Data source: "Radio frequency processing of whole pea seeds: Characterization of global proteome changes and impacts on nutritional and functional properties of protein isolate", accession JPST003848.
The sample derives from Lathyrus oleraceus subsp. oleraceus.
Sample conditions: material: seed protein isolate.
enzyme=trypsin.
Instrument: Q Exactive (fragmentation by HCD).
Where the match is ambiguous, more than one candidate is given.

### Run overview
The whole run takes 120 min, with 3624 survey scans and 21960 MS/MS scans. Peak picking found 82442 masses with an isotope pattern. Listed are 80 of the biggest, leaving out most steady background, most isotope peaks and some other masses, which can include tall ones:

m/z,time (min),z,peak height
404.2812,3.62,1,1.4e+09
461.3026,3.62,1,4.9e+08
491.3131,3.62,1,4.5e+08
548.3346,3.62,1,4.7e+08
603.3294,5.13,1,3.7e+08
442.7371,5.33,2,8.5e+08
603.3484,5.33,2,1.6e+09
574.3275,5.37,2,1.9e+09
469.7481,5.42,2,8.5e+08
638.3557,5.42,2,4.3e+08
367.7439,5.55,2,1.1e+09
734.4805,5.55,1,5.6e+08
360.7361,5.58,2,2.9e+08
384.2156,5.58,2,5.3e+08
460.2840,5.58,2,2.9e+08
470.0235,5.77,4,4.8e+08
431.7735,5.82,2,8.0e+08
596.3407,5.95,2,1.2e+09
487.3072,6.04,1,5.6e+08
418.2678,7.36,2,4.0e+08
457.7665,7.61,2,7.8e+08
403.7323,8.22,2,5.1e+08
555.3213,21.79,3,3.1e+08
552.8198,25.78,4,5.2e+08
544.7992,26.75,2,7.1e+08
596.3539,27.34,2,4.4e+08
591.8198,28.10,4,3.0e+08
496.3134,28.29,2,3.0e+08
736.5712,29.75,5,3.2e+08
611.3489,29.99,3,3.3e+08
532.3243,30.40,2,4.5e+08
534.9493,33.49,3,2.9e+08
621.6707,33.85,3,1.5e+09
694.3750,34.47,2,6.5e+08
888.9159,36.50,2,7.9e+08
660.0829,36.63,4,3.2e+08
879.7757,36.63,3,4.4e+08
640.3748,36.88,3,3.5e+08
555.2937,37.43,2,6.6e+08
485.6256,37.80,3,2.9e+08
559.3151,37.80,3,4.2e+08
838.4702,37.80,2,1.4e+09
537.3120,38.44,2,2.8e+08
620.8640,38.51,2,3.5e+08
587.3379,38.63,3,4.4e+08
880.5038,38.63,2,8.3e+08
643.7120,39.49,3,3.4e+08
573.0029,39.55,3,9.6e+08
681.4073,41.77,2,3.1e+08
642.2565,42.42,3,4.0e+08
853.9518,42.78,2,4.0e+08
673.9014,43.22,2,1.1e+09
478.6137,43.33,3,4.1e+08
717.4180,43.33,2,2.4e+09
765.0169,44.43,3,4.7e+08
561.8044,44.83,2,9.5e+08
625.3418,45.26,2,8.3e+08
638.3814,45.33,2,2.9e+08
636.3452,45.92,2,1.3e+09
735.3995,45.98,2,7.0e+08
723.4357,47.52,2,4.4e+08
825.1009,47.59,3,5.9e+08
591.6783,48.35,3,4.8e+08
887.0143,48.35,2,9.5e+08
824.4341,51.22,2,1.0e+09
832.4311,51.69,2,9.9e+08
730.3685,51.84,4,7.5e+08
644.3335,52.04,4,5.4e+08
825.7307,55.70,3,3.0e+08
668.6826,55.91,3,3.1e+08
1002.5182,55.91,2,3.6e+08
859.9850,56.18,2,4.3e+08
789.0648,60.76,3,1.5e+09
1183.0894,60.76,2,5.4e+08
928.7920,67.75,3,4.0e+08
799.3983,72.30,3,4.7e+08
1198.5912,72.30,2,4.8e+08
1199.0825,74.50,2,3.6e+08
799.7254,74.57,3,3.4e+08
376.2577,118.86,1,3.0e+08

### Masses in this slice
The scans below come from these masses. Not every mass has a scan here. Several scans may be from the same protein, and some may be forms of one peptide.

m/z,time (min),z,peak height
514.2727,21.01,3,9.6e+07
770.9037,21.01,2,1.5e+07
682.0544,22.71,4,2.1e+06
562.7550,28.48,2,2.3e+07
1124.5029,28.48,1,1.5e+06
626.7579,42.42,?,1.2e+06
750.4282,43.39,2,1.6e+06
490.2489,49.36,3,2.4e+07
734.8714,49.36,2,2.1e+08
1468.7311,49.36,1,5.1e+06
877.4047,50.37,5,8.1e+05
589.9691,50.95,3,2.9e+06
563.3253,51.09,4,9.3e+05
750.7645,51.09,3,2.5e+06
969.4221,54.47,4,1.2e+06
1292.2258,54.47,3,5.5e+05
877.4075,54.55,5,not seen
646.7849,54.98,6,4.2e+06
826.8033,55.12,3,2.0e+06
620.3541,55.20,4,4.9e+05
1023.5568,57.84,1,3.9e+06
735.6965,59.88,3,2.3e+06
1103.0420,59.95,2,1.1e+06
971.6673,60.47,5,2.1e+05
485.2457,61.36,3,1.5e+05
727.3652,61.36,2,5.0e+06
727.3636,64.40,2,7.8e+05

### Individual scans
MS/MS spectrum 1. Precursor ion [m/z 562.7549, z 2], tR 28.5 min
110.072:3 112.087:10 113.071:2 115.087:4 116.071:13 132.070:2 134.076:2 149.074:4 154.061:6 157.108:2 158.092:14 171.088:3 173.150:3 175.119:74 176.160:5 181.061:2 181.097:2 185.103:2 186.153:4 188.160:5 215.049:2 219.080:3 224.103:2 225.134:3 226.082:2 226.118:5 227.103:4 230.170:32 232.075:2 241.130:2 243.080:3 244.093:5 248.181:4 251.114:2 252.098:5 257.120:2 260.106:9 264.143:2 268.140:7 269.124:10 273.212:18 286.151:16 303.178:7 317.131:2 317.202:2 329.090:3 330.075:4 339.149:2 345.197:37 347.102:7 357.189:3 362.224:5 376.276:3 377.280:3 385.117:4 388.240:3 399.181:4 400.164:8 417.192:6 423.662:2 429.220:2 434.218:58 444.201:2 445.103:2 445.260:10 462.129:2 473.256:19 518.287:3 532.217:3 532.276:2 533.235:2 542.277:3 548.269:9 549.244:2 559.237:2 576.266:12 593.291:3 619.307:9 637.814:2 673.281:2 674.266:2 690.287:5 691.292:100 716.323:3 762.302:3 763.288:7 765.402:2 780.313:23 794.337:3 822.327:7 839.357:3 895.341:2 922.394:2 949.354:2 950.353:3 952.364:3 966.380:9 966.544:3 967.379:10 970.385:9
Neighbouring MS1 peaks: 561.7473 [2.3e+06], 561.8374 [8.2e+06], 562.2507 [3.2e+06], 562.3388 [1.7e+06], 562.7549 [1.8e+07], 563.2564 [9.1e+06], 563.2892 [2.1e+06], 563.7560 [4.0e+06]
What each peak is: 112.087 [Imm-R-NH3]; 157.108 [y1-H2O]; 158.092 [y1-NH3]; 175.119 [y1]; 230.170 [whole tag]; 232.075 [int. QC]; 260.106 [int. MQ]; 286.151 [y2-NH3]; 303.178 [y2]; 317.202 [a1]; 345.197 [b1]; 347.102 [int. QCD]; 417.192 [y3-NH3]; 434.218 [y3]; 445.260 [a2]; 473.256 [b2]; 532.217 [y4-NH3]; 548.269 [a3]; 549.244 [y4]; 559.237 [b3-NH3]; 576.266 [b3]; 673.281 [b4-H2O]; 674.266 [b4-NH3]; 691.292 [b4]; 762.302 [y6-H2O]; 763.288 [y6-NH3]; 780.313 [y6]; 794.337 [a5]; 822.327 [b5]
Assignment: [+229.1629]-DQCDMQR
Conf.: 85%
Next best: something else, 15%

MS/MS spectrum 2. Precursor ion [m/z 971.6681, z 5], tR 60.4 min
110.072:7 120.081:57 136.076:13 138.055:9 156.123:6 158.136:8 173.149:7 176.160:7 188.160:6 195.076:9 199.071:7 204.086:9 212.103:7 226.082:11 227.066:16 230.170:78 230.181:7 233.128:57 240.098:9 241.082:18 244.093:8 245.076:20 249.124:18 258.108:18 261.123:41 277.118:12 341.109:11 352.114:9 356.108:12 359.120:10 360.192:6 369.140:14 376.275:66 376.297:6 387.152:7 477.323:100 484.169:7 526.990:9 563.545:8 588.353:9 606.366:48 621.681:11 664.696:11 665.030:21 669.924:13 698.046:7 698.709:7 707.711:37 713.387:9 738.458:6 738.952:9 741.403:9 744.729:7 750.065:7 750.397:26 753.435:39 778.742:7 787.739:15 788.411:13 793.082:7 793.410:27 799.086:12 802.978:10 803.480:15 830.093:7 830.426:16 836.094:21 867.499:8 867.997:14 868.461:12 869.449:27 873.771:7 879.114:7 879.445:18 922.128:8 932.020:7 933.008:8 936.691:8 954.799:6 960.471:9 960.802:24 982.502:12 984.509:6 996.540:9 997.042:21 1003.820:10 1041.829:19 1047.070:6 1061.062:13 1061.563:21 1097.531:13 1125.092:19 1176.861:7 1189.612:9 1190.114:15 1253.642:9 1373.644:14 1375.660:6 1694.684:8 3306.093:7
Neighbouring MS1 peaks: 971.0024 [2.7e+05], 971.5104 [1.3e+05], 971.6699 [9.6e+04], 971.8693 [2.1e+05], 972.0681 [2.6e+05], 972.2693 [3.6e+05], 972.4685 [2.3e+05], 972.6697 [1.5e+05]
What each peak is: 110.072 [Imm-H]; 120.081 [Imm-F]; 136.076 [Imm-Y]; 212.103 [int. NP]; 226.082 [int. EN-H2O]; 227.066 [int. ED-H2O]; 230.170 [whole tag]; 233.128 [int. PY-CO]; 240.098 [int. EQ-H2O]; 244.093 [int. EN]; 245.076 [int. ED]; 249.124 [int. FE-CO]; 258.108 [int. EQ]; 261.123 [int. PY]; 277.118 [int. FE]; 341.109 [int. DEN-H2O]; 359.120 [int. DEN]; 360.192 [int. PYV]; 369.140 [int. EEQ-H2O]; 376.275 [y1]; 387.152 [int. EEQ]; 477.323 [y2]; 588.353 [y3-H2O]; 606.366 [y3]; 621.681 [b9 3+]; 664.696 [b10 3+]; 665.030 [b10 3+ isotope]; 669.924 [b5 2+]; 707.711 [b11 3+]; 738.458 [b6 2+]; 750.397 [b12 3+]; 753.435 [y4]; 793.410 [b13 3+]; 802.978 [b7 2+]; 803.480 [b7 2+ isotope]; 836.094 [b14 3+]; 867.499 [b8 2+]; 867.997 [b8 2+ isotope]; 868.461 [y5]; 879.114 [b15 3+]; 879.445 [b15 3+ isotope]; 922.128 [b16 3+]; 932.020 [b9 2+]; 960.471 [b17 3+]; 960.802 [b17 3+ isotope]; 982.502 [y6]; 996.540 [b10 2+]; 997.042 [b10 2+ isotope]; 1061.062 [b11 2+]; 1061.563 [b11 2+ isotope]; 1097.531 [y7]; 1125.092 [b12 2+]; 1189.612 [b13 2+]; 1190.114 [b13 2+ isotope]; 1253.642 [b14 2+]; 1373.644 [y9]
Assignment: [TMT6plex]-QK[TMT6plex]HK[TMT6plex]EHEEEEEQEQEEDENPYVFEDNDFETK[TMT6plex]
Conf.: 99%

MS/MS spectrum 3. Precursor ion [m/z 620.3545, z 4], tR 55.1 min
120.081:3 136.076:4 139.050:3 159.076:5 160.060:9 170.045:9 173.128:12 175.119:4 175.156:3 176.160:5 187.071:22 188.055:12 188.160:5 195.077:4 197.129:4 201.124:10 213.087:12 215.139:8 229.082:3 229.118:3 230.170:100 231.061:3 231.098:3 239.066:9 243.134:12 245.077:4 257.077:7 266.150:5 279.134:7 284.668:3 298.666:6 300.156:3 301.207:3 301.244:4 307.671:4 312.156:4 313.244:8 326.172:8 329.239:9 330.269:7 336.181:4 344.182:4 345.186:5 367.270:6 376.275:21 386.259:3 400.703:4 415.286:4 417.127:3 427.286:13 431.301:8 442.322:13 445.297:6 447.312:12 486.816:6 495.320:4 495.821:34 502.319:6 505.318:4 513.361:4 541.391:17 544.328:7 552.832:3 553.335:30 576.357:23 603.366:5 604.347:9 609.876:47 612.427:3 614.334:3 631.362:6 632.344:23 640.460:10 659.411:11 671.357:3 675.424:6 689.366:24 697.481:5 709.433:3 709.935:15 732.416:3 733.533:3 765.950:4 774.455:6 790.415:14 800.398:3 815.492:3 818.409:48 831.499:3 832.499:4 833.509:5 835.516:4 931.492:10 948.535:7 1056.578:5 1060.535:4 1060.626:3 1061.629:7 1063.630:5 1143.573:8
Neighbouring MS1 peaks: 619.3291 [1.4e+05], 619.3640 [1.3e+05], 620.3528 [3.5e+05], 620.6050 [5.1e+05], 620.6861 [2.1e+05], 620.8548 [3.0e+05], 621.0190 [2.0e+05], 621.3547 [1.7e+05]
What each peak is: 230.170 [whole tag]; 300.156 [int. GEL]; 307.671 [b3-H2O 2+]; 326.172 [int. LET-H2O]; 336.181 [b4-H2O 2+]; 344.182 [int. LET]; 345.186 [b4 2+]; 367.270 [y2 2+]; 376.275 [y1]; 400.703 [b5-H2O 2+]; 431.301 [y3 2+]; 486.816 [y4-H2O 2+]; 495.821 [y4 2+]; 544.328 [y5-H2O 2+]; 553.335 [y5 2+]; 604.347 [a3]; 609.876 [y6 2+]; 614.334 [b3-H2O]; 632.344 [b3]; 659.411 [y7 2+]; 671.357 [b4-H2O]; 689.366 [b4]; 709.935 [y8 2+]; 733.533 [y2]; 774.455 [y9 2+]; 790.415 [a5]; 800.398 [b5-H2O]; 818.409 [b5]; 931.492 [b6]; 1060.535 [b7]; 1143.573 [b8-H2O]
Assignment: [TMT6plex]-SSK[Succinyl]GELETVLDEQK[TMT6plex]K[TMT6plex]
Conf.: 90%

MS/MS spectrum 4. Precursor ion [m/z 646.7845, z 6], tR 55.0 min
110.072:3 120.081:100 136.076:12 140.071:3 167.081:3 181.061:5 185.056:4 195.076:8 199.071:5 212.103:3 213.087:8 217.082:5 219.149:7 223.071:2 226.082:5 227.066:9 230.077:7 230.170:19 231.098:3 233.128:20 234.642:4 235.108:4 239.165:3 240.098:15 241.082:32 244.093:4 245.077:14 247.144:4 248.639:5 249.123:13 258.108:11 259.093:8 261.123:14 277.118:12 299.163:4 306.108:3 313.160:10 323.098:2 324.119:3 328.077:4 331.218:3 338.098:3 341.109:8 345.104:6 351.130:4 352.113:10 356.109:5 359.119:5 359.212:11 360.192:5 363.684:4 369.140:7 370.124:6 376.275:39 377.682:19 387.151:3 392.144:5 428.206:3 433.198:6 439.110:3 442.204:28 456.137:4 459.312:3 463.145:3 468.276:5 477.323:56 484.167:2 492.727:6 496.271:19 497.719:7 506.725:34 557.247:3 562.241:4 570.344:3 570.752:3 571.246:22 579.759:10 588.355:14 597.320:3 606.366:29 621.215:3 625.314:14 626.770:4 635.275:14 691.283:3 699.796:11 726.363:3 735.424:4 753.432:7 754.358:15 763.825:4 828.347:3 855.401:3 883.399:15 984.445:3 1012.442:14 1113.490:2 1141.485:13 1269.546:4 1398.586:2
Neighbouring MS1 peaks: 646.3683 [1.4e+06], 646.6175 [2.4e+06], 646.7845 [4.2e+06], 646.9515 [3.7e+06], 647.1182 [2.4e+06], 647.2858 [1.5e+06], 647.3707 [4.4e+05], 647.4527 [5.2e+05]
What each peak is: 110.072 [Imm-H]; 120.081 [Imm-F]; 136.076 [Imm-Y]; 212.103 [int. NP]; 213.087 [int. ET-H2O]; 217.082 [int. ED-CO]; 219.149 [int. VF-CO]; 226.082 [int. EN-H2O]; 227.066 [int. ED-H2O]; 230.077 [int. DN]; 230.170 [whole tag]; 231.098 [int. ET]; 233.128 [int. PY-CO]; 239.165 [y2 2+]; 240.098 [int. EQ-H2O]; 241.082 [int. EE-H2O]; 244.093 [int. EN]; 245.077 [int. ED]; 247.144 [int. VF]; 248.639 [b2 2+]; 249.123 [int. FE-CO]; 258.108 [int. EQ]; 259.093 [int. EE]; 261.123 [int. PY]; 277.118 [int. FE]; 313.160 [b3 2+]; 331.218 [a1]; 341.109 [int. DEN-H2O]; 345.104 [int. DND]; 359.119 [int. DEN]; 359.212 [b1]; 360.192 [int. PYV]; 369.140 [int. EEQ-H2O]; 376.275 [y1]; 377.682 [b4 2+]; 387.151 [int. EEQ]; 392.144 [int. FED]; 433.198 [b5-H2O 2+]; 442.204 [b5 2+]; 459.312 [y2-H2O]; 468.276 [a2]; 477.323 [y2]; 496.271 [b2]; 497.719 [b6-H2O 2+]; 506.725 [b6 2+]; 562.241 [b7-H2O 2+]; 571.246 [b7 2+]; 588.355 [y3-H2O]; 597.320 [a3]; 606.366 [y3]; 625.314 [b3]; 635.275 [b8 2+]; 691.283 [b9-NH3 2+]; 699.796 [b9 2+]; 726.363 [a4]; 735.424 [y4-H2O]; 753.432 [y4]; 754.358 [b4]; 763.825 [b10 2+]; 828.347 [b11 2+]; 855.401 [a5]; 883.399 [b5]; 984.445 [a6]; 1012.442 [b6]; 1113.490 [a7]; 1141.485 [b7]; 1269.546 [b8]; 1398.586 [b9]
Assignment: [TMT6plex]-EHEEEEEQEQEEDENPYVFEDNDFETK[TMT6plex] selected as M+1
Conf.: 95%

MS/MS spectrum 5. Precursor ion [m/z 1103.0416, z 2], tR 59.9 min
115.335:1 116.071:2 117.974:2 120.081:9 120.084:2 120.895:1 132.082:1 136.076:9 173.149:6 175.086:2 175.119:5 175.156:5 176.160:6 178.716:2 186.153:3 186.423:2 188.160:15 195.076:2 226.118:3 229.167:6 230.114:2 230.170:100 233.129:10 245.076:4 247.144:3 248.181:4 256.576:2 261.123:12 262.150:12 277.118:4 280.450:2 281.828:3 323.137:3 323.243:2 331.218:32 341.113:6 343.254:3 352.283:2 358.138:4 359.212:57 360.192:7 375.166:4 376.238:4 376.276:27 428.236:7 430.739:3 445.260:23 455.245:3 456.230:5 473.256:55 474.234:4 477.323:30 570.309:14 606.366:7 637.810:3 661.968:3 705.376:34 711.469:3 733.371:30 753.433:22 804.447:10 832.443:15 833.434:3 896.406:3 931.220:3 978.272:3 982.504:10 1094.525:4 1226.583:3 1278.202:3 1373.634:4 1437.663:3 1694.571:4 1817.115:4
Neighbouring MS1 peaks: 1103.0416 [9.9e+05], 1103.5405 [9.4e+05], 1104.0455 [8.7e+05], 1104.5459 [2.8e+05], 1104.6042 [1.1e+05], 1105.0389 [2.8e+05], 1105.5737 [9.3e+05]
Compared with scan 2, the neutral mass is about 2649.24 Da lighter. The peaks in common include that scan's y1, y2, y3, y4, y6 and y9.
What each peak is: 120.081 [Imm-F]; 136.076 [Imm-Y]; 230.170 [whole tag]; 233.129 [int. PY-CO]; 245.076 [int. ED]; 247.144 [int. VF]; 261.123 [int. PY]; 277.118 [int. FE]; 331.218 [a1]; 359.212 [b1]; 360.192 [int. PYV]; 375.166 [int. NPY]; 376.276 [y1]; 445.260 [a2]; 455.245 [b2-H2O]; 456.230 [b2-NH3]; 473.256 [b2]; 474.234 [int. NPYV]; 477.323 [y2]; 570.309 [b3]; 606.366 [y3]; 705.376 [a4]; 733.371 [b4]; 753.433 [y4]; 804.447 [a5]; 832.443 [b5]; 982.504 [y6]; 1094.525 [prec-NH3 2+]; 1226.583 [y8]; 1373.634 [y9]
Assignment: [TMT6plex]-ENPYVFEDNDFETK[TMT6plex]
Conf.: 99%

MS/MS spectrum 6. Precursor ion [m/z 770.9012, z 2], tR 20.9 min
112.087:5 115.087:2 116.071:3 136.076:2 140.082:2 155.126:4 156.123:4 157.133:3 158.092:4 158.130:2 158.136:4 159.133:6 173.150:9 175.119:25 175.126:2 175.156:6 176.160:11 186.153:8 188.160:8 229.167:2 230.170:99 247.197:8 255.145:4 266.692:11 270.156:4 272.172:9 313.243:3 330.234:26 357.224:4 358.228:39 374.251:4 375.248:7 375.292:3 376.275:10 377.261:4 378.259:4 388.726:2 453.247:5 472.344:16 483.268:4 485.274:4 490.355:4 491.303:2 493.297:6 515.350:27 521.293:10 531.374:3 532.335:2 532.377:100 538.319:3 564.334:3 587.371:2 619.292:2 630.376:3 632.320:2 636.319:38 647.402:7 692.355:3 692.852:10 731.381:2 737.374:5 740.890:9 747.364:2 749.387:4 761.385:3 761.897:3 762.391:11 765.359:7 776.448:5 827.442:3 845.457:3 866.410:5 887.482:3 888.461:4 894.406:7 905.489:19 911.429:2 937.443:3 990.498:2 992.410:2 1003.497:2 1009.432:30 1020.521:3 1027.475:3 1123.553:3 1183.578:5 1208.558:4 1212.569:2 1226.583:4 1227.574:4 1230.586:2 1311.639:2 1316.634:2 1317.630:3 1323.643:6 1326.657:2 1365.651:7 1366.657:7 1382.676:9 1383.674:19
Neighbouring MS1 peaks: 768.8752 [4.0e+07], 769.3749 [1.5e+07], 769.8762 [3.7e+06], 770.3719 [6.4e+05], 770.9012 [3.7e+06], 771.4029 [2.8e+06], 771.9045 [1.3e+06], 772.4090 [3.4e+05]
What each peak is: 112.087 [Imm-R-NH3]; 136.076 [Imm-Y]; 158.092 [y1-NH3]; 175.119 [y1]; 230.170 [whole tag]; 330.234 [a1]; 358.228 [b1]; 388.726 [y4 2+]; 453.247 [y5 2+]; 493.297 [a2]; 515.350 [y2-NH3]; 521.293 [b2]; 532.377 [y2]; 619.292 [b3-NH3]; 630.376 [y3-NH3]; 636.319 [b3]; 647.402 [y3]; 731.381 [int. EEDK[TMT6plex]]; 761.897 [prec-H2O 2+]; 762.391 [prec-NH3 2+]; 765.359 [b4]; 776.448 [y4]; 866.410 [a5]; 887.482 [y5-H2O]; 888.461 [y5-NH3]; 894.406 [b5]; 905.489 [y5]; 992.410 [b6-NH3]; 1003.497 [y6-NH3]; 1009.432 [b6]; 1020.521 [y6]; 1183.578 [y7]
Assignment: [TMT6plex]-QYDEEDK[TMT6plex]R
Conf.: 99%

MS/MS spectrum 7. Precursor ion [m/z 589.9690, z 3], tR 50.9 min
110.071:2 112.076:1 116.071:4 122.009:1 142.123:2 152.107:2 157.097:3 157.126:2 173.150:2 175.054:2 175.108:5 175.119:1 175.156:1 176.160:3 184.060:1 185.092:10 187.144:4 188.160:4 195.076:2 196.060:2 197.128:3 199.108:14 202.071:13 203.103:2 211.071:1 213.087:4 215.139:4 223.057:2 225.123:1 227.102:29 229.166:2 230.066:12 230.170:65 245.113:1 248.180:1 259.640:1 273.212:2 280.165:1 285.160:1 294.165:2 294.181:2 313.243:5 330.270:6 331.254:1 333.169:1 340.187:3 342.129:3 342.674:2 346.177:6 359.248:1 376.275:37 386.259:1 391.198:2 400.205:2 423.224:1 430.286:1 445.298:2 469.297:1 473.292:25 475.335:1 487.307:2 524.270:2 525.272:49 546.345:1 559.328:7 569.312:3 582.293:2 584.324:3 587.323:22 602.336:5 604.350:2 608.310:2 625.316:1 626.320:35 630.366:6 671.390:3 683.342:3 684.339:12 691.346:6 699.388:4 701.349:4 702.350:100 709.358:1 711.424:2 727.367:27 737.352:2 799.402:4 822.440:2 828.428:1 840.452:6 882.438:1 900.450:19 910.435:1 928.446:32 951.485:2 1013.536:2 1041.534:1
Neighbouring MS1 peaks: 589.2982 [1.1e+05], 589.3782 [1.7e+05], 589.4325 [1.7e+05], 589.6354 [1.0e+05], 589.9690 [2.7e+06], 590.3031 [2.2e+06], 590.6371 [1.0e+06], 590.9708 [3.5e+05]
What each peak is: 175.108 [int. TT-CO]; 185.092 [int. DP-CO]; 187.144 [int. LT-CO]; 197.128 [int. LT-H2O]; 199.108 [int. PE-CO]; 203.103 [int. TT]; 213.087 [int. DP]; 215.139 [int. LT]; 227.102 [int. PE]; 230.170 [whole tag]; 285.160 [b2-H2O 2+]; 294.165 [b2 2+]; 340.187 [int. PEL]; 342.129 [int. DPE]; 342.674 [b3-H2O 2+]; 359.248 [y1-NH3]; 376.275 [y1]; 391.198 [b4-H2O 2+]; 400.205 [b4 2+]; 525.272 [y2]; 559.328 [a2]; 569.312 [b2-H2O]; 587.323 [b2]; 608.310 [y3-H2O]; 626.320 [y3]; 684.339 [b3-H2O]; 702.350 [b3]; 709.358 [y4-H2O]; 727.367 [y4]; 799.402 [b4]; 822.440 [y5-H2O]; 840.452 [y5]; 900.450 [a5]; 910.435 [b5-H2O]; 928.446 [b5]; 951.485 [y6-H2O]; 1013.536 [a6]; 1041.534 [b6]
Assignment: [+229.1629]-EK[+100.0160]DPELTTC[+45.9877]K[+229.1629]
Conf.: 40%
Next best: something else, 60%

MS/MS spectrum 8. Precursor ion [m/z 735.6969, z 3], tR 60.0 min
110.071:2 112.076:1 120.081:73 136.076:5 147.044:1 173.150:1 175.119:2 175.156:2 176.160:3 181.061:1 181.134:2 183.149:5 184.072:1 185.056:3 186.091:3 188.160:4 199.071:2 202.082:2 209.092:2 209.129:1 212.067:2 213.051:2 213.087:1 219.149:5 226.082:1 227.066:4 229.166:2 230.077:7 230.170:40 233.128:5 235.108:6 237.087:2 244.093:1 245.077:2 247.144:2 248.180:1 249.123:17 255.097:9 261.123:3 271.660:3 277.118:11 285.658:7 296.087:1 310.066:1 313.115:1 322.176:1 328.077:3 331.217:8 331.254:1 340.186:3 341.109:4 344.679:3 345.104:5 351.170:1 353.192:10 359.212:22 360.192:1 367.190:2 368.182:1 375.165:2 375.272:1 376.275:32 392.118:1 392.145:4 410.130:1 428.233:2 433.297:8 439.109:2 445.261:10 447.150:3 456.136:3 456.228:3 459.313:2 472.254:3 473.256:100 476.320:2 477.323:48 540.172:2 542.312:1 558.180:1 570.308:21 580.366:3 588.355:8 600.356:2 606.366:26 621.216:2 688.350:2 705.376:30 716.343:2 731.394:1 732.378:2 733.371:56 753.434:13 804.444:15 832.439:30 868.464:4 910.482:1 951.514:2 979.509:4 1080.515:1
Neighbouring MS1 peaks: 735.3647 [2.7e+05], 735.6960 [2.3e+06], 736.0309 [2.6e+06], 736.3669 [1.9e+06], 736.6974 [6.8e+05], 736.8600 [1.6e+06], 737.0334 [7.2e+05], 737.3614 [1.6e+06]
The same neutral mass as scan 5, at another charge and at about the same time. The peaks in common include that scan's b2, b3, b4, b5, y1, y2, y3 and y4.
What each peak is: 120.081 [Imm-F]; 136.076 [Imm-Y]; 202.082 [int. DN-CO]; 219.149 [int. VF-CO]; 227.066 [int. ED-H2O]; 230.077 [int. DN]; 230.170 [whole tag]; 233.128 [int. PY-CO]; 245.077 [int. ED]; 247.144 [int. VF]; 249.123 [int. FE-CO]; 261.123 [int. PY]; 277.118 [int. FE]; 331.217 [a1]; 345.104 [int. DND]; 359.212 [b1]; 360.192 [int. PYV]; 375.165 [int. NPY]; 376.275 [y1]; 392.145 [int. FED]; 445.261 [a2]; 456.228 [b2-NH3]; 459.313 [y2-H2O]; 473.256 [b2]; 477.323 [y2]; 542.312 [a3]; 570.308 [b3]; 588.355 [y3-H2O]; 606.366 [y3]; 705.376 [a4]; 716.343 [b4-NH3]; 733.371 [b4]; 753.434 [y4]; 804.444 [a5]; 832.439 [b5]; 868.464 [y5]; 951.514 [a6]; 979.509 [b6]
Assignment: [TMT6plex]-ENPYVFEDNDFETK[TMT6plex]
Conf.: 99%

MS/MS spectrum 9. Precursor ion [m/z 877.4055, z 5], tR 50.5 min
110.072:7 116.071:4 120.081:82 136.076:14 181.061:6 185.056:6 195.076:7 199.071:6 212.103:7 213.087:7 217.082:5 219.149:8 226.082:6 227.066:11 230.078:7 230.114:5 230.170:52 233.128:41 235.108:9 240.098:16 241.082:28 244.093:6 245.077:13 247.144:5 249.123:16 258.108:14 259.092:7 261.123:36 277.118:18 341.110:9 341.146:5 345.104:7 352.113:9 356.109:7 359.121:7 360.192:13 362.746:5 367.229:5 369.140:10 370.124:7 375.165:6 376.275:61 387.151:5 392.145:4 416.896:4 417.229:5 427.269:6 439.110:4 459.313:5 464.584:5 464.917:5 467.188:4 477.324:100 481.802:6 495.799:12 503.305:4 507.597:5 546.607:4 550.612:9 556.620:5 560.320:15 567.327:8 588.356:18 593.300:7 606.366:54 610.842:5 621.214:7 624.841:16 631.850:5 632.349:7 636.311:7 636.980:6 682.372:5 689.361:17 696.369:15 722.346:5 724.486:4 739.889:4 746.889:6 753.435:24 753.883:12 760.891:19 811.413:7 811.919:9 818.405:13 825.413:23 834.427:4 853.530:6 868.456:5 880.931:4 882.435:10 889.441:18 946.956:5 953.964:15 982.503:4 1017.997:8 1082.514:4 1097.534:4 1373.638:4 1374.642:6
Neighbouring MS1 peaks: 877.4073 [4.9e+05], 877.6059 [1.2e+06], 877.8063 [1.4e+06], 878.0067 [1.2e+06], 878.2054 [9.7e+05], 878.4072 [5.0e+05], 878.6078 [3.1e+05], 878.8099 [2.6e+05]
What each peak is: 110.072 [Imm-H]; 120.081 [Imm-F]; 136.076 [Imm-Y]; 212.103 [int. NP]; 217.082 [int. ED-CO]; 219.149 [int. VF-CO]; 226.082 [int. EN-H2O]; 227.066 [int. ED-H2O]; 230.078 [int. DN]; 230.114 [int. EQ-CO]; 230.170 [whole tag]; 233.128 [int. PY-CO]; 240.098 [int. EQ-H2O]; 241.082 [int. EE-H2O]; 244.093 [int. EN]; 245.077 [int. ED]; 247.144 [int. VF]; 249.123 [int. FE-CO]; 258.108 [int. EQ]; 259.092 [int. EE]; 261.123 [int. PY]; 277.118 [int. FE]; 341.110 [int. DEN-H2O]; 341.146 [int. ENP]; 345.104 [int. DND]; 359.121 [int. DEN]; 360.192 [int. PYV]; 362.746 [b2 2+]; 367.229 [b1]; 369.140 [int. EEQ-H2O]; 375.165 [int. NPY]; 376.275 [y1]; 387.151 [int. EEQ]; 392.145 [int. FED]; 416.896 [b6 3+]; 417.229 [b6 3+ isotope]; 427.269 [b3 2+]; 459.313 [y2-H2O]; 464.584 [b7 3+]; 464.917 [b7 3+ isotope]; 477.324 [y2]; 495.799 [b4 2+]; 507.597 [b8 3+]; 550.612 [b9 3+]; 560.320 [b5 2+]; 588.356 [y3-H2O]; 593.300 [b10 3+]; 606.366 [y3]; 624.841 [b6 2+]; 636.311 [b11 3+]; 696.369 [b7 2+]; 724.486 [b2]; 753.435 [y4]; 760.891 [b8 2+]; 825.413 [b9 2+]; 853.530 [b3]; 868.456 [y5]; 880.931 [b10-NH3 2+]; 889.441 [b10 2+]; 953.964 [b11 2+]; 982.503 [y6]; 1017.997 [b12 2+]; 1082.514 [b13 2+]; 1097.534 [y7]; 1373.638 [y9]; 1374.642 [y9 isotope]
Assignment: [TMT6plex]-HK[TMT6plex]EHEEE[Methyl]EEQEQEEDENPYVFEDNDFETK[TMT6plex]
Conf.: 30%
Next best: [TMT6plex]-HK[TMT6plex]EHEEEE[Methyl]EQEQEEDENPYVFEDNDFETK[TMT6plex], 30%; [TMT6plex]-HK[TMT6plex]EHEEEEE[Methyl]QEQEEDENPYVFEDNDFETK[TMT6plex], 15%; [TMT6plex]-HK[TMT6plex]EHEE[Methyl]EEEQEQEEDENPYVFEDNDFETK[TMT6plex], 10%; something else, 15%

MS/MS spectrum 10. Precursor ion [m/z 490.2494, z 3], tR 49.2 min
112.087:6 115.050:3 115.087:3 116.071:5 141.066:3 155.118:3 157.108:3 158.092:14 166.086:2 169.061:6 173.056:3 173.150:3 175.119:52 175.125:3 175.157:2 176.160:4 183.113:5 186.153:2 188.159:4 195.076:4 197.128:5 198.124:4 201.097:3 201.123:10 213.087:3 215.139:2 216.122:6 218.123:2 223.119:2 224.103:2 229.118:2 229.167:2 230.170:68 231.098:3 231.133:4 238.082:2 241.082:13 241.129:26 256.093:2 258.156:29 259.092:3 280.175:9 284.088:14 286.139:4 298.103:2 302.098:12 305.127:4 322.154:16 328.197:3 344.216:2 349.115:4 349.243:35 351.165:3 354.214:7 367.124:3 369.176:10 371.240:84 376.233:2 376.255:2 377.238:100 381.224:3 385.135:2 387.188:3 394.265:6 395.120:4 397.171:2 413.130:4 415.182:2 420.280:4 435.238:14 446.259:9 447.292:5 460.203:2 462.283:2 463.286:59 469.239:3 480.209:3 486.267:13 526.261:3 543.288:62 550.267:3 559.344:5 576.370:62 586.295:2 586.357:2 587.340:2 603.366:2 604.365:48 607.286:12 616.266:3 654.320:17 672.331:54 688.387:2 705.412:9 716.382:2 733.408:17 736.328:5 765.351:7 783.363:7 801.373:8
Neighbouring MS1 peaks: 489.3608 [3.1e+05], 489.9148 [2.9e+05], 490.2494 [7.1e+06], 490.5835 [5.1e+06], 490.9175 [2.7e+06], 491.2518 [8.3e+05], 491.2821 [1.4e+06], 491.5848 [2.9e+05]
What each peak is: 112.087 [Imm-R-NH3]; 157.108 [y1-H2O]; 158.092 [y1-NH3]; 173.056 [int. GD]; 175.119 [y1]; 201.123 [int. DI-CO]; 218.123 [y3 2+]; 229.118 [int. DI]; 230.170 [whole tag]; 231.098 [int. EE-CO]; 241.082 [int. EE-H2O]; 258.156 [y2-CH4SO]; 259.092 [int. EE]; 284.088 [int. EGD-H2O]; 286.139 [int. GDI]; 302.098 [int. EGD]; 305.127 [y2-NH3]; 322.154 [y2]; 349.243 [a1]; 371.240 [y3-CH4SO]; 377.238 [b1]; 415.182 [int. EGDI]; 435.238 [y3]; 463.286 [a2]; 486.267 [y4-CH4SO]; 543.288 [y5-CH4SO]; 550.267 [y4]; 576.370 [a3]; 586.357 [b3-H2O]; 587.340 [b3-NH3]; 604.365 [b3]; 607.286 [y5]; 672.331 [y6-CH4SO]; 705.412 [a4]; 716.382 [b4-NH3]; 733.408 [b4]; 736.328 [y6]; 801.373 [y7-CH4SO]
Assignment: [TMT6plex]-FNLEEGDIM[Oxidation]R
Conf.: 99%

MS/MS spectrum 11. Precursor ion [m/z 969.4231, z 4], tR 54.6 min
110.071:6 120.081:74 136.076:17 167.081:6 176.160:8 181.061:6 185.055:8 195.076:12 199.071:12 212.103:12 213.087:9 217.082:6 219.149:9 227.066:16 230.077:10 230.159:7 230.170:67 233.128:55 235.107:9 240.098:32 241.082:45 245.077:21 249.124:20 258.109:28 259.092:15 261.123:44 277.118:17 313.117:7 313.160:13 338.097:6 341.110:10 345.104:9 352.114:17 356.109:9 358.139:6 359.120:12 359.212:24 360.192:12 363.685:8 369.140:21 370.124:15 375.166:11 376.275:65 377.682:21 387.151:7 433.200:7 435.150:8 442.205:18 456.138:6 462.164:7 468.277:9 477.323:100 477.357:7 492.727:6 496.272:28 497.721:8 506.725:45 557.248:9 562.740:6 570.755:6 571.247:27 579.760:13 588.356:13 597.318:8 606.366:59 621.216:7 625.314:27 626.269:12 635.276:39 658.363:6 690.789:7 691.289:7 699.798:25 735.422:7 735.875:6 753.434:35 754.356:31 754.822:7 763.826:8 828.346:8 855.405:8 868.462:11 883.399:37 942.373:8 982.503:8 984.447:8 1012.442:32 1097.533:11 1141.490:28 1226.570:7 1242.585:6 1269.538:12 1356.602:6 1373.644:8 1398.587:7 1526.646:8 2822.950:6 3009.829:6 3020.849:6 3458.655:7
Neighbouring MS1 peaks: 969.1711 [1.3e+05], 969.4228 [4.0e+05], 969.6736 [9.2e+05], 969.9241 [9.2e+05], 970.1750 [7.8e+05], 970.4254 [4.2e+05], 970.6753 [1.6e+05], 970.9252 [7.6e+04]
Against scan 2, the neutral mass is about 979.64 Da lighter. The peaks in common include scan 2's y1, y2, y3, y4, y5, y6, y7 and y9. Moved by the same mass, divided by the ion's charge: that scan's b7 2+ to 313.160 (b3 2+ here), b8 2+ to 377.682 (b4 2+ here), b9 2+ to 442.205 (b5 2+ here), b10 2+ to 506.725 (b6 2+ here), b11 2+ to 571.247 (b7 2+ here).
What each peak is: 110.071 [Imm-H]; 120.081 [Imm-F]; 136.076 [Imm-Y]; 212.103 [int. NP]; 217.082 [int. ED-CO]; 227.066 [int. ED-H2O]; 230.077 [int. DN]; 230.159 [y2-H2O 2+]; 230.170 [whole tag]; 233.128 [int. PY-CO]; 240.098 [int. EQ-H2O]; 241.082 [int. EE-H2O]; 245.077 [int. ED]; 249.124 [int. FE-CO]; 258.109 [int. EQ]; 259.092 [int. EE]; 261.123 [int. PY]; 277.118 [int. FE]; 313.160 [b3 2+]; 341.110 [int. DEN-H2O]; 345.104 [int. DND]; 359.120 [int. DEN]; 359.212 [b1]; 360.192 [int. PYV]; 369.140 [int. EEQ-H2O]; 375.166 [int. NPY]; 376.275 [y1]; 377.682 [b4 2+]; 387.151 [int. EEQ]; 433.200 [b5-H2O 2+]; 442.205 [b5 2+]; 468.277 [a2]; 477.323 [y2]; 496.272 [b2]; 497.721 [b6-H2O 2+]; 506.725 [b6 2+]; 571.247 [b7 2+]; 588.356 [y3-H2O]; 597.318 [a3]; 606.366 [y3]; 625.314 [b3]; 626.269 [b8-H2O 2+]; 635.276 [b8 2+]; 690.789 [b9-H2O 2+]; 691.289 [b9-NH3 2+]; 699.798 [b9 2+]; 735.422 [y4-H2O]; 753.434 [y4]; 754.356 [b4]; 754.822 [b10-H2O 2+]; 763.826 [b10 2+]; 828.346 [b11 2+]; 855.405 [a5]; 868.462 [y5]; 883.399 [b5]; 982.503 [y6]; 984.447 [a6]; 1012.442 [b6]; 1097.533 [y7]; 1141.490 [b7]; 1226.570 [y8]; 1269.538 [b8]; 1373.644 [y9]; 1398.587 [b9]; 1526.646 [b10]
Assignment: [TMT6plex]-EHEEEEEQEQEEDENPYVFEDNDFETK[TMT6plex]
Conf.: 99%

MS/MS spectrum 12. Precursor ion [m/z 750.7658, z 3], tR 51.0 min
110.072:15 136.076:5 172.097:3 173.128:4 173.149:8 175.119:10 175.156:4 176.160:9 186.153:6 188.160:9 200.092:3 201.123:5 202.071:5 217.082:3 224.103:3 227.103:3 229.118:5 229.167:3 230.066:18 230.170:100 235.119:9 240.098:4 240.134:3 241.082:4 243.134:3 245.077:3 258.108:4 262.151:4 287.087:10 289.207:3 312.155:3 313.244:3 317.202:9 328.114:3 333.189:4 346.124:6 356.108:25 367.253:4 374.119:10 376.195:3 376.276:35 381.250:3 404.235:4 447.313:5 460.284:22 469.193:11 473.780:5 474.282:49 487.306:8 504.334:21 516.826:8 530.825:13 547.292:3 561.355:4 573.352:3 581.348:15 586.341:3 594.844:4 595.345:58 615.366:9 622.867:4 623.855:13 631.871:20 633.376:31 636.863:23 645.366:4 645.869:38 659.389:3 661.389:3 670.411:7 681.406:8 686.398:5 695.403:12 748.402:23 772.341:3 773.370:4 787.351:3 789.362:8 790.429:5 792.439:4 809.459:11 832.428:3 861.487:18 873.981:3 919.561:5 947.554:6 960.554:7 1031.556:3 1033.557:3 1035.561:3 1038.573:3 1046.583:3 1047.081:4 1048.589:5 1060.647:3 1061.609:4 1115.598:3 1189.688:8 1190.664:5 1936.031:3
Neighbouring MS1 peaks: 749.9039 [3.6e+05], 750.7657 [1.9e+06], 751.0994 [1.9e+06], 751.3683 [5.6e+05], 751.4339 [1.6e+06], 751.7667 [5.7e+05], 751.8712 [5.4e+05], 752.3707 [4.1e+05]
What each peak is: 173.128 [int. TV-CO]; 201.123 [int. TV]; 217.082 [int. DE-CO]; 229.118 [int. LD]; 230.170 [whole tag]; 240.098 [int. EQ-H2O]; 243.134 [int. EL]; 245.077 [int. DE]; 258.108 [int. EQ]; 289.207 [a1]; 317.202 [b1]; 376.276 [y1]; 381.250 [b3 2+]; 404.235 [b2]; 474.282 [b5 2+]; 487.306 [y2-NH3]; 504.334 [y2]; 530.825 [b6 2+]; 586.341 [b7-H2O 2+]; 595.345 [b7 2+]; 615.366 [y3-H2O]; 633.376 [y3]; 636.863 [b8-H2O 2+]; 645.366 [y13 3+]; 645.869 [b8 2+]; 686.398 [b9-H2O 2+]; 695.403 [b9 2+]; 748.402 [y4]; 809.459 [b11 2+]; 861.487 [y5]; 873.981 [b12 2+]; 919.561 [a5]; 947.554 [b5]; 960.554 [y6]; 1060.647 [b6]; 1061.609 [y7]; 1189.688 [b7]
Assignment: [TMT6plex]-SSK[TMT6plex]GELETVLDEQK[TMT6plex]
Conf.: 99%

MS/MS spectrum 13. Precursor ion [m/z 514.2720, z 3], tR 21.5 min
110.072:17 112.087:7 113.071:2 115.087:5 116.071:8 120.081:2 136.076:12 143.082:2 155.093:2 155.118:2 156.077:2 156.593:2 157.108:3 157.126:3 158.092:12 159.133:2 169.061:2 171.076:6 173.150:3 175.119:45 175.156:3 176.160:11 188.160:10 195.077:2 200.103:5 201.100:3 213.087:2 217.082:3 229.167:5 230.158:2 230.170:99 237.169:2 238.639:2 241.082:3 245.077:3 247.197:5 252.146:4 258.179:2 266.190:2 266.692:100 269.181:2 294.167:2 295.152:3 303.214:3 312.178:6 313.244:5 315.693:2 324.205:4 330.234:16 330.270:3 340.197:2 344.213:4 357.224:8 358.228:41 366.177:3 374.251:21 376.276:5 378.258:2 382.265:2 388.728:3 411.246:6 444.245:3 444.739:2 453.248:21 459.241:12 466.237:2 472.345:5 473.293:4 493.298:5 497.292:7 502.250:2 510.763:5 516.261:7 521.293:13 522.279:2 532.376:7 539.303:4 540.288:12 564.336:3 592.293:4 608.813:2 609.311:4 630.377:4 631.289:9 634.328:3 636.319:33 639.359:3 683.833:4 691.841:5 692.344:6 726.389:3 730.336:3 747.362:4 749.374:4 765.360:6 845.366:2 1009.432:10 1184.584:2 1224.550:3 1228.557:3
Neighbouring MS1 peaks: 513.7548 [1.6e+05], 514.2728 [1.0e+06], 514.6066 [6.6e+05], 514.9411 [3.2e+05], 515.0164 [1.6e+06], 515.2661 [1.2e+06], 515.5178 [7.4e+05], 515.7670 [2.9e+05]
Same neutral mass as scan 6, at another charge. Recurring here: scan 6's b2, b3, b4, b6, y1, y2, y4 2+ and y5 2+.
What each peak is: 112.087 [Imm-R-NH3]; 136.076 [Imm-Y]; 157.108 [y1-H2O]; 158.092 [y1-NH3]; 175.119 [y1]; 217.082 [int. DE-CO]; 230.170 [whole tag]; 245.077 [int. DE]; 258.179 [y2-NH3 2+]; 266.692 [y2 2+]; 315.693 [y3-NH3 2+]; 324.205 [y3 2+]; 330.234 [a1]; 358.228 [b1]; 388.728 [y4 2+]; 444.245 [y5-H2O 2+]; 444.739 [y5-NH3 2+]; 453.248 [y5 2+]; 473.293 [int. DK[TMT6plex]]; 493.298 [a2]; 502.250 [y6-NH3 2+]; 510.763 [y6 2+]; 521.293 [b2]; 532.376 [y2]; 592.293 [y7 2+]; 630.377 [y3-NH3]; 636.319 [b3]; 765.360 [b4]; 1009.432 [b6]
Assignment: [TMT6plex]-QYDEEDK[TMT6plex]R
Conf.: 99%

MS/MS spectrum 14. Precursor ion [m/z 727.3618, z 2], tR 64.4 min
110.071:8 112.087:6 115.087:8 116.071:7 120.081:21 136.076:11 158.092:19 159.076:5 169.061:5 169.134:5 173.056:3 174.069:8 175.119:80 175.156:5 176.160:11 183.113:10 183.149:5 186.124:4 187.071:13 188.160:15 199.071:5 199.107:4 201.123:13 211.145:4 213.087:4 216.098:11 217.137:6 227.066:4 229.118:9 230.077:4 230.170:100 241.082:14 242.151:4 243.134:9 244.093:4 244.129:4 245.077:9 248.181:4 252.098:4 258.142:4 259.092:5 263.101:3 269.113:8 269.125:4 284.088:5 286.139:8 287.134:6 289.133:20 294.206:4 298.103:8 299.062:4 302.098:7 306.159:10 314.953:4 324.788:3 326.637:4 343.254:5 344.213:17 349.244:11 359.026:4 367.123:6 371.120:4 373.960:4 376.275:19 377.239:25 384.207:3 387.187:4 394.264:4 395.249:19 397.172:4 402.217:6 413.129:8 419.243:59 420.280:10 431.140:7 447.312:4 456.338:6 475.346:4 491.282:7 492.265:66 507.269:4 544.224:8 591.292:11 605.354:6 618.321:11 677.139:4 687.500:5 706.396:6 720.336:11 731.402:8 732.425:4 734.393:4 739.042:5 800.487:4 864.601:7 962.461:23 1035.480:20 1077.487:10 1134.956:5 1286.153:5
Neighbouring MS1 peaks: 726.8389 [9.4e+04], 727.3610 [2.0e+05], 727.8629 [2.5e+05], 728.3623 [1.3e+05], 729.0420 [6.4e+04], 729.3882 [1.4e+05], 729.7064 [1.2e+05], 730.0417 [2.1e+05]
What each peak is: 112.087 [Imm-R-NH3]; 120.081 [Imm-F]; 158.092 [y1-NH3]; 175.119 [y1]; 230.170 [whole tag]; 284.088 [int. EGD-H2O]; 286.139 [int. GDI]; 289.133 [y2-NH3]; 302.098 [int. EGD]; 306.159 [y2]; 349.244 [a1]; 377.239 [b1]; 402.217 [y3-NH3]; 419.243 [y3]; 431.140 [int. EEGD]; 492.265 [b2]; 591.292 [y5]; 605.354 [b3]; 706.396 [a4]; 720.336 [y6]; 734.393 [b4]; 962.461 [y8]; 1035.480 [b7]; 1077.487 [y9]
Assignment: [TMT6plex]-FN[Deamidated]LEEGDIMR
Conf.: 99%

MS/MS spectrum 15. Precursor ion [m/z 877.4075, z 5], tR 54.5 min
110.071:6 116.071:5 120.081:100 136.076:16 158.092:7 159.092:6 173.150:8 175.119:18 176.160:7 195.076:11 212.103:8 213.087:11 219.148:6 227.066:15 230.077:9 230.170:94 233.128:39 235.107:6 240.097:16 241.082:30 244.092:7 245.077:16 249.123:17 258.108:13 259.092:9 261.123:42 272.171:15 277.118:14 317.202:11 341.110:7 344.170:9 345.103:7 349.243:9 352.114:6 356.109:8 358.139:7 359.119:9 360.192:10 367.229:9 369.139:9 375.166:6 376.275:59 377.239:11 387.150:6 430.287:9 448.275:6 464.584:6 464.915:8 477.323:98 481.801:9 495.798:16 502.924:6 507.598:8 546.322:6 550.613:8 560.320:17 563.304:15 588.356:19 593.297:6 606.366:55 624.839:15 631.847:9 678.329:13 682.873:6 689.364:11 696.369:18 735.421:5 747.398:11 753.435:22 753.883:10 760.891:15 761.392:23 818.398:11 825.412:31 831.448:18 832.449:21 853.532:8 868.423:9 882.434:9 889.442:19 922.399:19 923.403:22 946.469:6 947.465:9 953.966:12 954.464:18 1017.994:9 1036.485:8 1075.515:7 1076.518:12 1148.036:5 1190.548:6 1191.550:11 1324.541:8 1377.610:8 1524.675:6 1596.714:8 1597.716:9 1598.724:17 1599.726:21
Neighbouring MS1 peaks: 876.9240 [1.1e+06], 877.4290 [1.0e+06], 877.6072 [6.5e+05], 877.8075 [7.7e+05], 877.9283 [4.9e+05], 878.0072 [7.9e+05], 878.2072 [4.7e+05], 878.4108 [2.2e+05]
What each peak is: 110.071 [Imm-H]; 120.081 [Imm-F]; 136.076 [Imm-Y]; 230.170 [whole tag]; 341.110 [int. DEN-H2O]; 345.103 [int. DND]; 359.119 [int. DEN]; 360.192 [int. PYV]; 367.229 [b1]; 369.139 [int. EEQ-H2O]; 375.166 [int. NPY]; 376.275 [y1]; 387.150 [int. EEQ]; 464.584 [b7 3+]; 464.915 [b7 3+ isotope]; 477.323 [y2]; 495.798 [b4 2+]; 507.598 [b8 3+]; 550.613 [b9 3+]; 560.320 [b5 2+]; 588.356 [y3-H2O]; 593.297 [b10 3+]; 606.366 [y3]; 624.839 [b6 2+]; 696.369 [b7 2+]; 735.421 [y4-H2O]; 753.435 [y4]; 760.891 [b8 2+]; 761.392 [b8 2+ isotope]; 818.398 [y11 2+]; 825.412 [b9 2+]; 853.532 [b3]; 889.442 [b10 2+]; 953.966 [b11 2+]; 954.464 [b11 2+ isotope]; 1017.994 [b12 2+]
Assignment: [TMT6plex]-HK[TMT6plex]EHEEE[Methyl]EEQEQEEDENPYVFEDNDFETK[TMT6plex]
Conf.: 40%
Next best: [TMT6plex]-HK[TMT6plex]EHEE[Methyl]EEEQEQEEDENPYVFEDNDFETK[TMT6plex], 20%; [TMT6plex]-HK[TMT6plex]EHEEEE[Methyl]EQEQEEDENPYVFEDNDFETK[TMT6plex], 15%; [TMT6plex]-HK[TMT6plex]EHEEEEE[Methyl]QEQEEDENPYVFEDNDFETK[TMT6plex], 10%

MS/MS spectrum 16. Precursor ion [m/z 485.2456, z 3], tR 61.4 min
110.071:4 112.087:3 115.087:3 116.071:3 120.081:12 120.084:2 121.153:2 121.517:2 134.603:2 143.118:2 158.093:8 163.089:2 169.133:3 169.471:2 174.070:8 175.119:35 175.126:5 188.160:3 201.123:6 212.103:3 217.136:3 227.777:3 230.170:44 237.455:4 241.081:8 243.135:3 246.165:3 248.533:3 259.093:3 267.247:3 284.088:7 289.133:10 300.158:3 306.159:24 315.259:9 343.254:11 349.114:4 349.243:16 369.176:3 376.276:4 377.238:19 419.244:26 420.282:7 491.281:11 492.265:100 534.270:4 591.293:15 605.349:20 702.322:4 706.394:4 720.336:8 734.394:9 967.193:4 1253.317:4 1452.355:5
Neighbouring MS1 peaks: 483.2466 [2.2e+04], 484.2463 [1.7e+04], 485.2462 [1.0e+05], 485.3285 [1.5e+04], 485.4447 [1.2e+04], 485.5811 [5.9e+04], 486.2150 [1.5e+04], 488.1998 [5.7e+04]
Same neutral mass as scan 14, at another charge, but 3 min earlier. Recurring here: scan 14's b2, b3, b4, y1, y2, y3, y5 and y6.
What each peak is: 112.087 [Imm-R-NH3]; 120.081 [Imm-F]; 158.093 [y1-NH3]; 175.119 [y1]; 230.170 [whole tag]; 241.081 [int. EE-H2O]; 243.135 [int. LE]; 259.093 [int. EE]; 289.133 [y2-NH3]; 306.159 [y2]; 349.243 [a1]; 377.238 [b1]; 419.244 [y3]; 492.265 [b2]; 534.270 [y4]; 591.293 [y5]; 605.349 [b3]; 702.322 [y6-H2O]; 706.394 [a4]; 720.336 [y6]; 734.394 [b4]
Assignment: [TMT6plex]-FN[Deamidated]LEEGDIMR
Conf.: 99%

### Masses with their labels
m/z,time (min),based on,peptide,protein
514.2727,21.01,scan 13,[TMT6plex]-QYDEEDK[TMT6plex]R,p54
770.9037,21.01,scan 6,[TMT6plex]-QYDEEDK[TMT6plex]R,p54
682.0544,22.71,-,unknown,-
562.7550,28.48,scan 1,[+229.1629]-DQCDMQR,p54
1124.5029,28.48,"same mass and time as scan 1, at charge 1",[+229.1629]-DQCDMQR,p54
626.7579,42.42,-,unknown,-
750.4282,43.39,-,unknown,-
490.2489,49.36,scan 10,[TMT6plex]-FNLEEGDIM[Oxidation]R,p54
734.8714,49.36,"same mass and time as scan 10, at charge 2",[TMT6plex]-FNLEEGDIM[Oxidation]R,p54
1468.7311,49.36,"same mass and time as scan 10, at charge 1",[TMT6plex]-FNLEEGDIM[Oxidation]R,p54
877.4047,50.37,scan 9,[TMT6plex]-HK[TMT6plex]EHEEE[Methyl]EEQEQEEDENPYVFEDNDFETK[TMT6plex] (site uncertain),p54
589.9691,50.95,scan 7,[+229.1629]-EK[+100.0160]DPELTTC[+45.9877]K[+229.1629] (only a guess),"p54, if the peptide is right"
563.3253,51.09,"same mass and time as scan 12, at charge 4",[TMT6plex]-SSK[TMT6plex]GELETVLDEQK[TMT6plex],p54
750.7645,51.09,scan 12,[TMT6plex]-SSK[TMT6plex]GELETVLDEQK[TMT6plex],p54
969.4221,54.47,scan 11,[TMT6plex]-EHEEEEEQEQEEDENPYVFEDNDFETK[TMT6plex],p54
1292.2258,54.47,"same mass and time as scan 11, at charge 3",[TMT6plex]-EHEEEEEQEQEEDENPYVFEDNDFETK[TMT6plex],p54
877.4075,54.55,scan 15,[TMT6plex]-HK[TMT6plex]EHEEE[Methyl]EEQEQEEDENPYVFEDNDFETK[TMT6plex] (site uncertain),p54
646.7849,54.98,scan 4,[TMT6plex]-EHEEEEEQEQEEDENPYVFEDNDFETK[TMT6plex] selected as M+1,p54
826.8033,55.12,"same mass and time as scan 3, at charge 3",[TMT6plex]-SSK[Succinyl]GELETVLDEQK[TMT6plex]K[TMT6plex],p54
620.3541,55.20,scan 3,[TMT6plex]-SSK[Succinyl]GELETVLDEQK[TMT6plex]K[TMT6plex],p54
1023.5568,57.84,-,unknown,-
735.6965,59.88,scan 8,[TMT6plex]-ENPYVFEDNDFETK[TMT6plex],p54
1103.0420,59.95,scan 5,[TMT6plex]-ENPYVFEDNDFETK[TMT6plex],p54
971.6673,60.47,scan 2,[TMT6plex]-QK[TMT6plex]HK[TMT6plex]EHEEEEEQEQEEDENPYVFEDNDFETK[TMT6plex],p54
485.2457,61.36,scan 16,[TMT6plex]-FN[Deamidated]LEEGDIMR,p54
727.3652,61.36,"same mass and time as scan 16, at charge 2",[TMT6plex]-FN[Deamidated]LEEGDIMR,p54
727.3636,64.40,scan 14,[TMT6plex]-FN[Deamidated]LEEGDIMR,p54

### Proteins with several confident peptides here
- Scans 1, 2, 3, 4, 5, 6, 8, 9, 10, 11, 12, 13, 14, 15 and 16: 9 peptides of p54 protein (p54, O49927). These scans cover residues 40-54, 71-101, 172-181 and 246-260 of its 483 residues. Scan 7 may belong here too.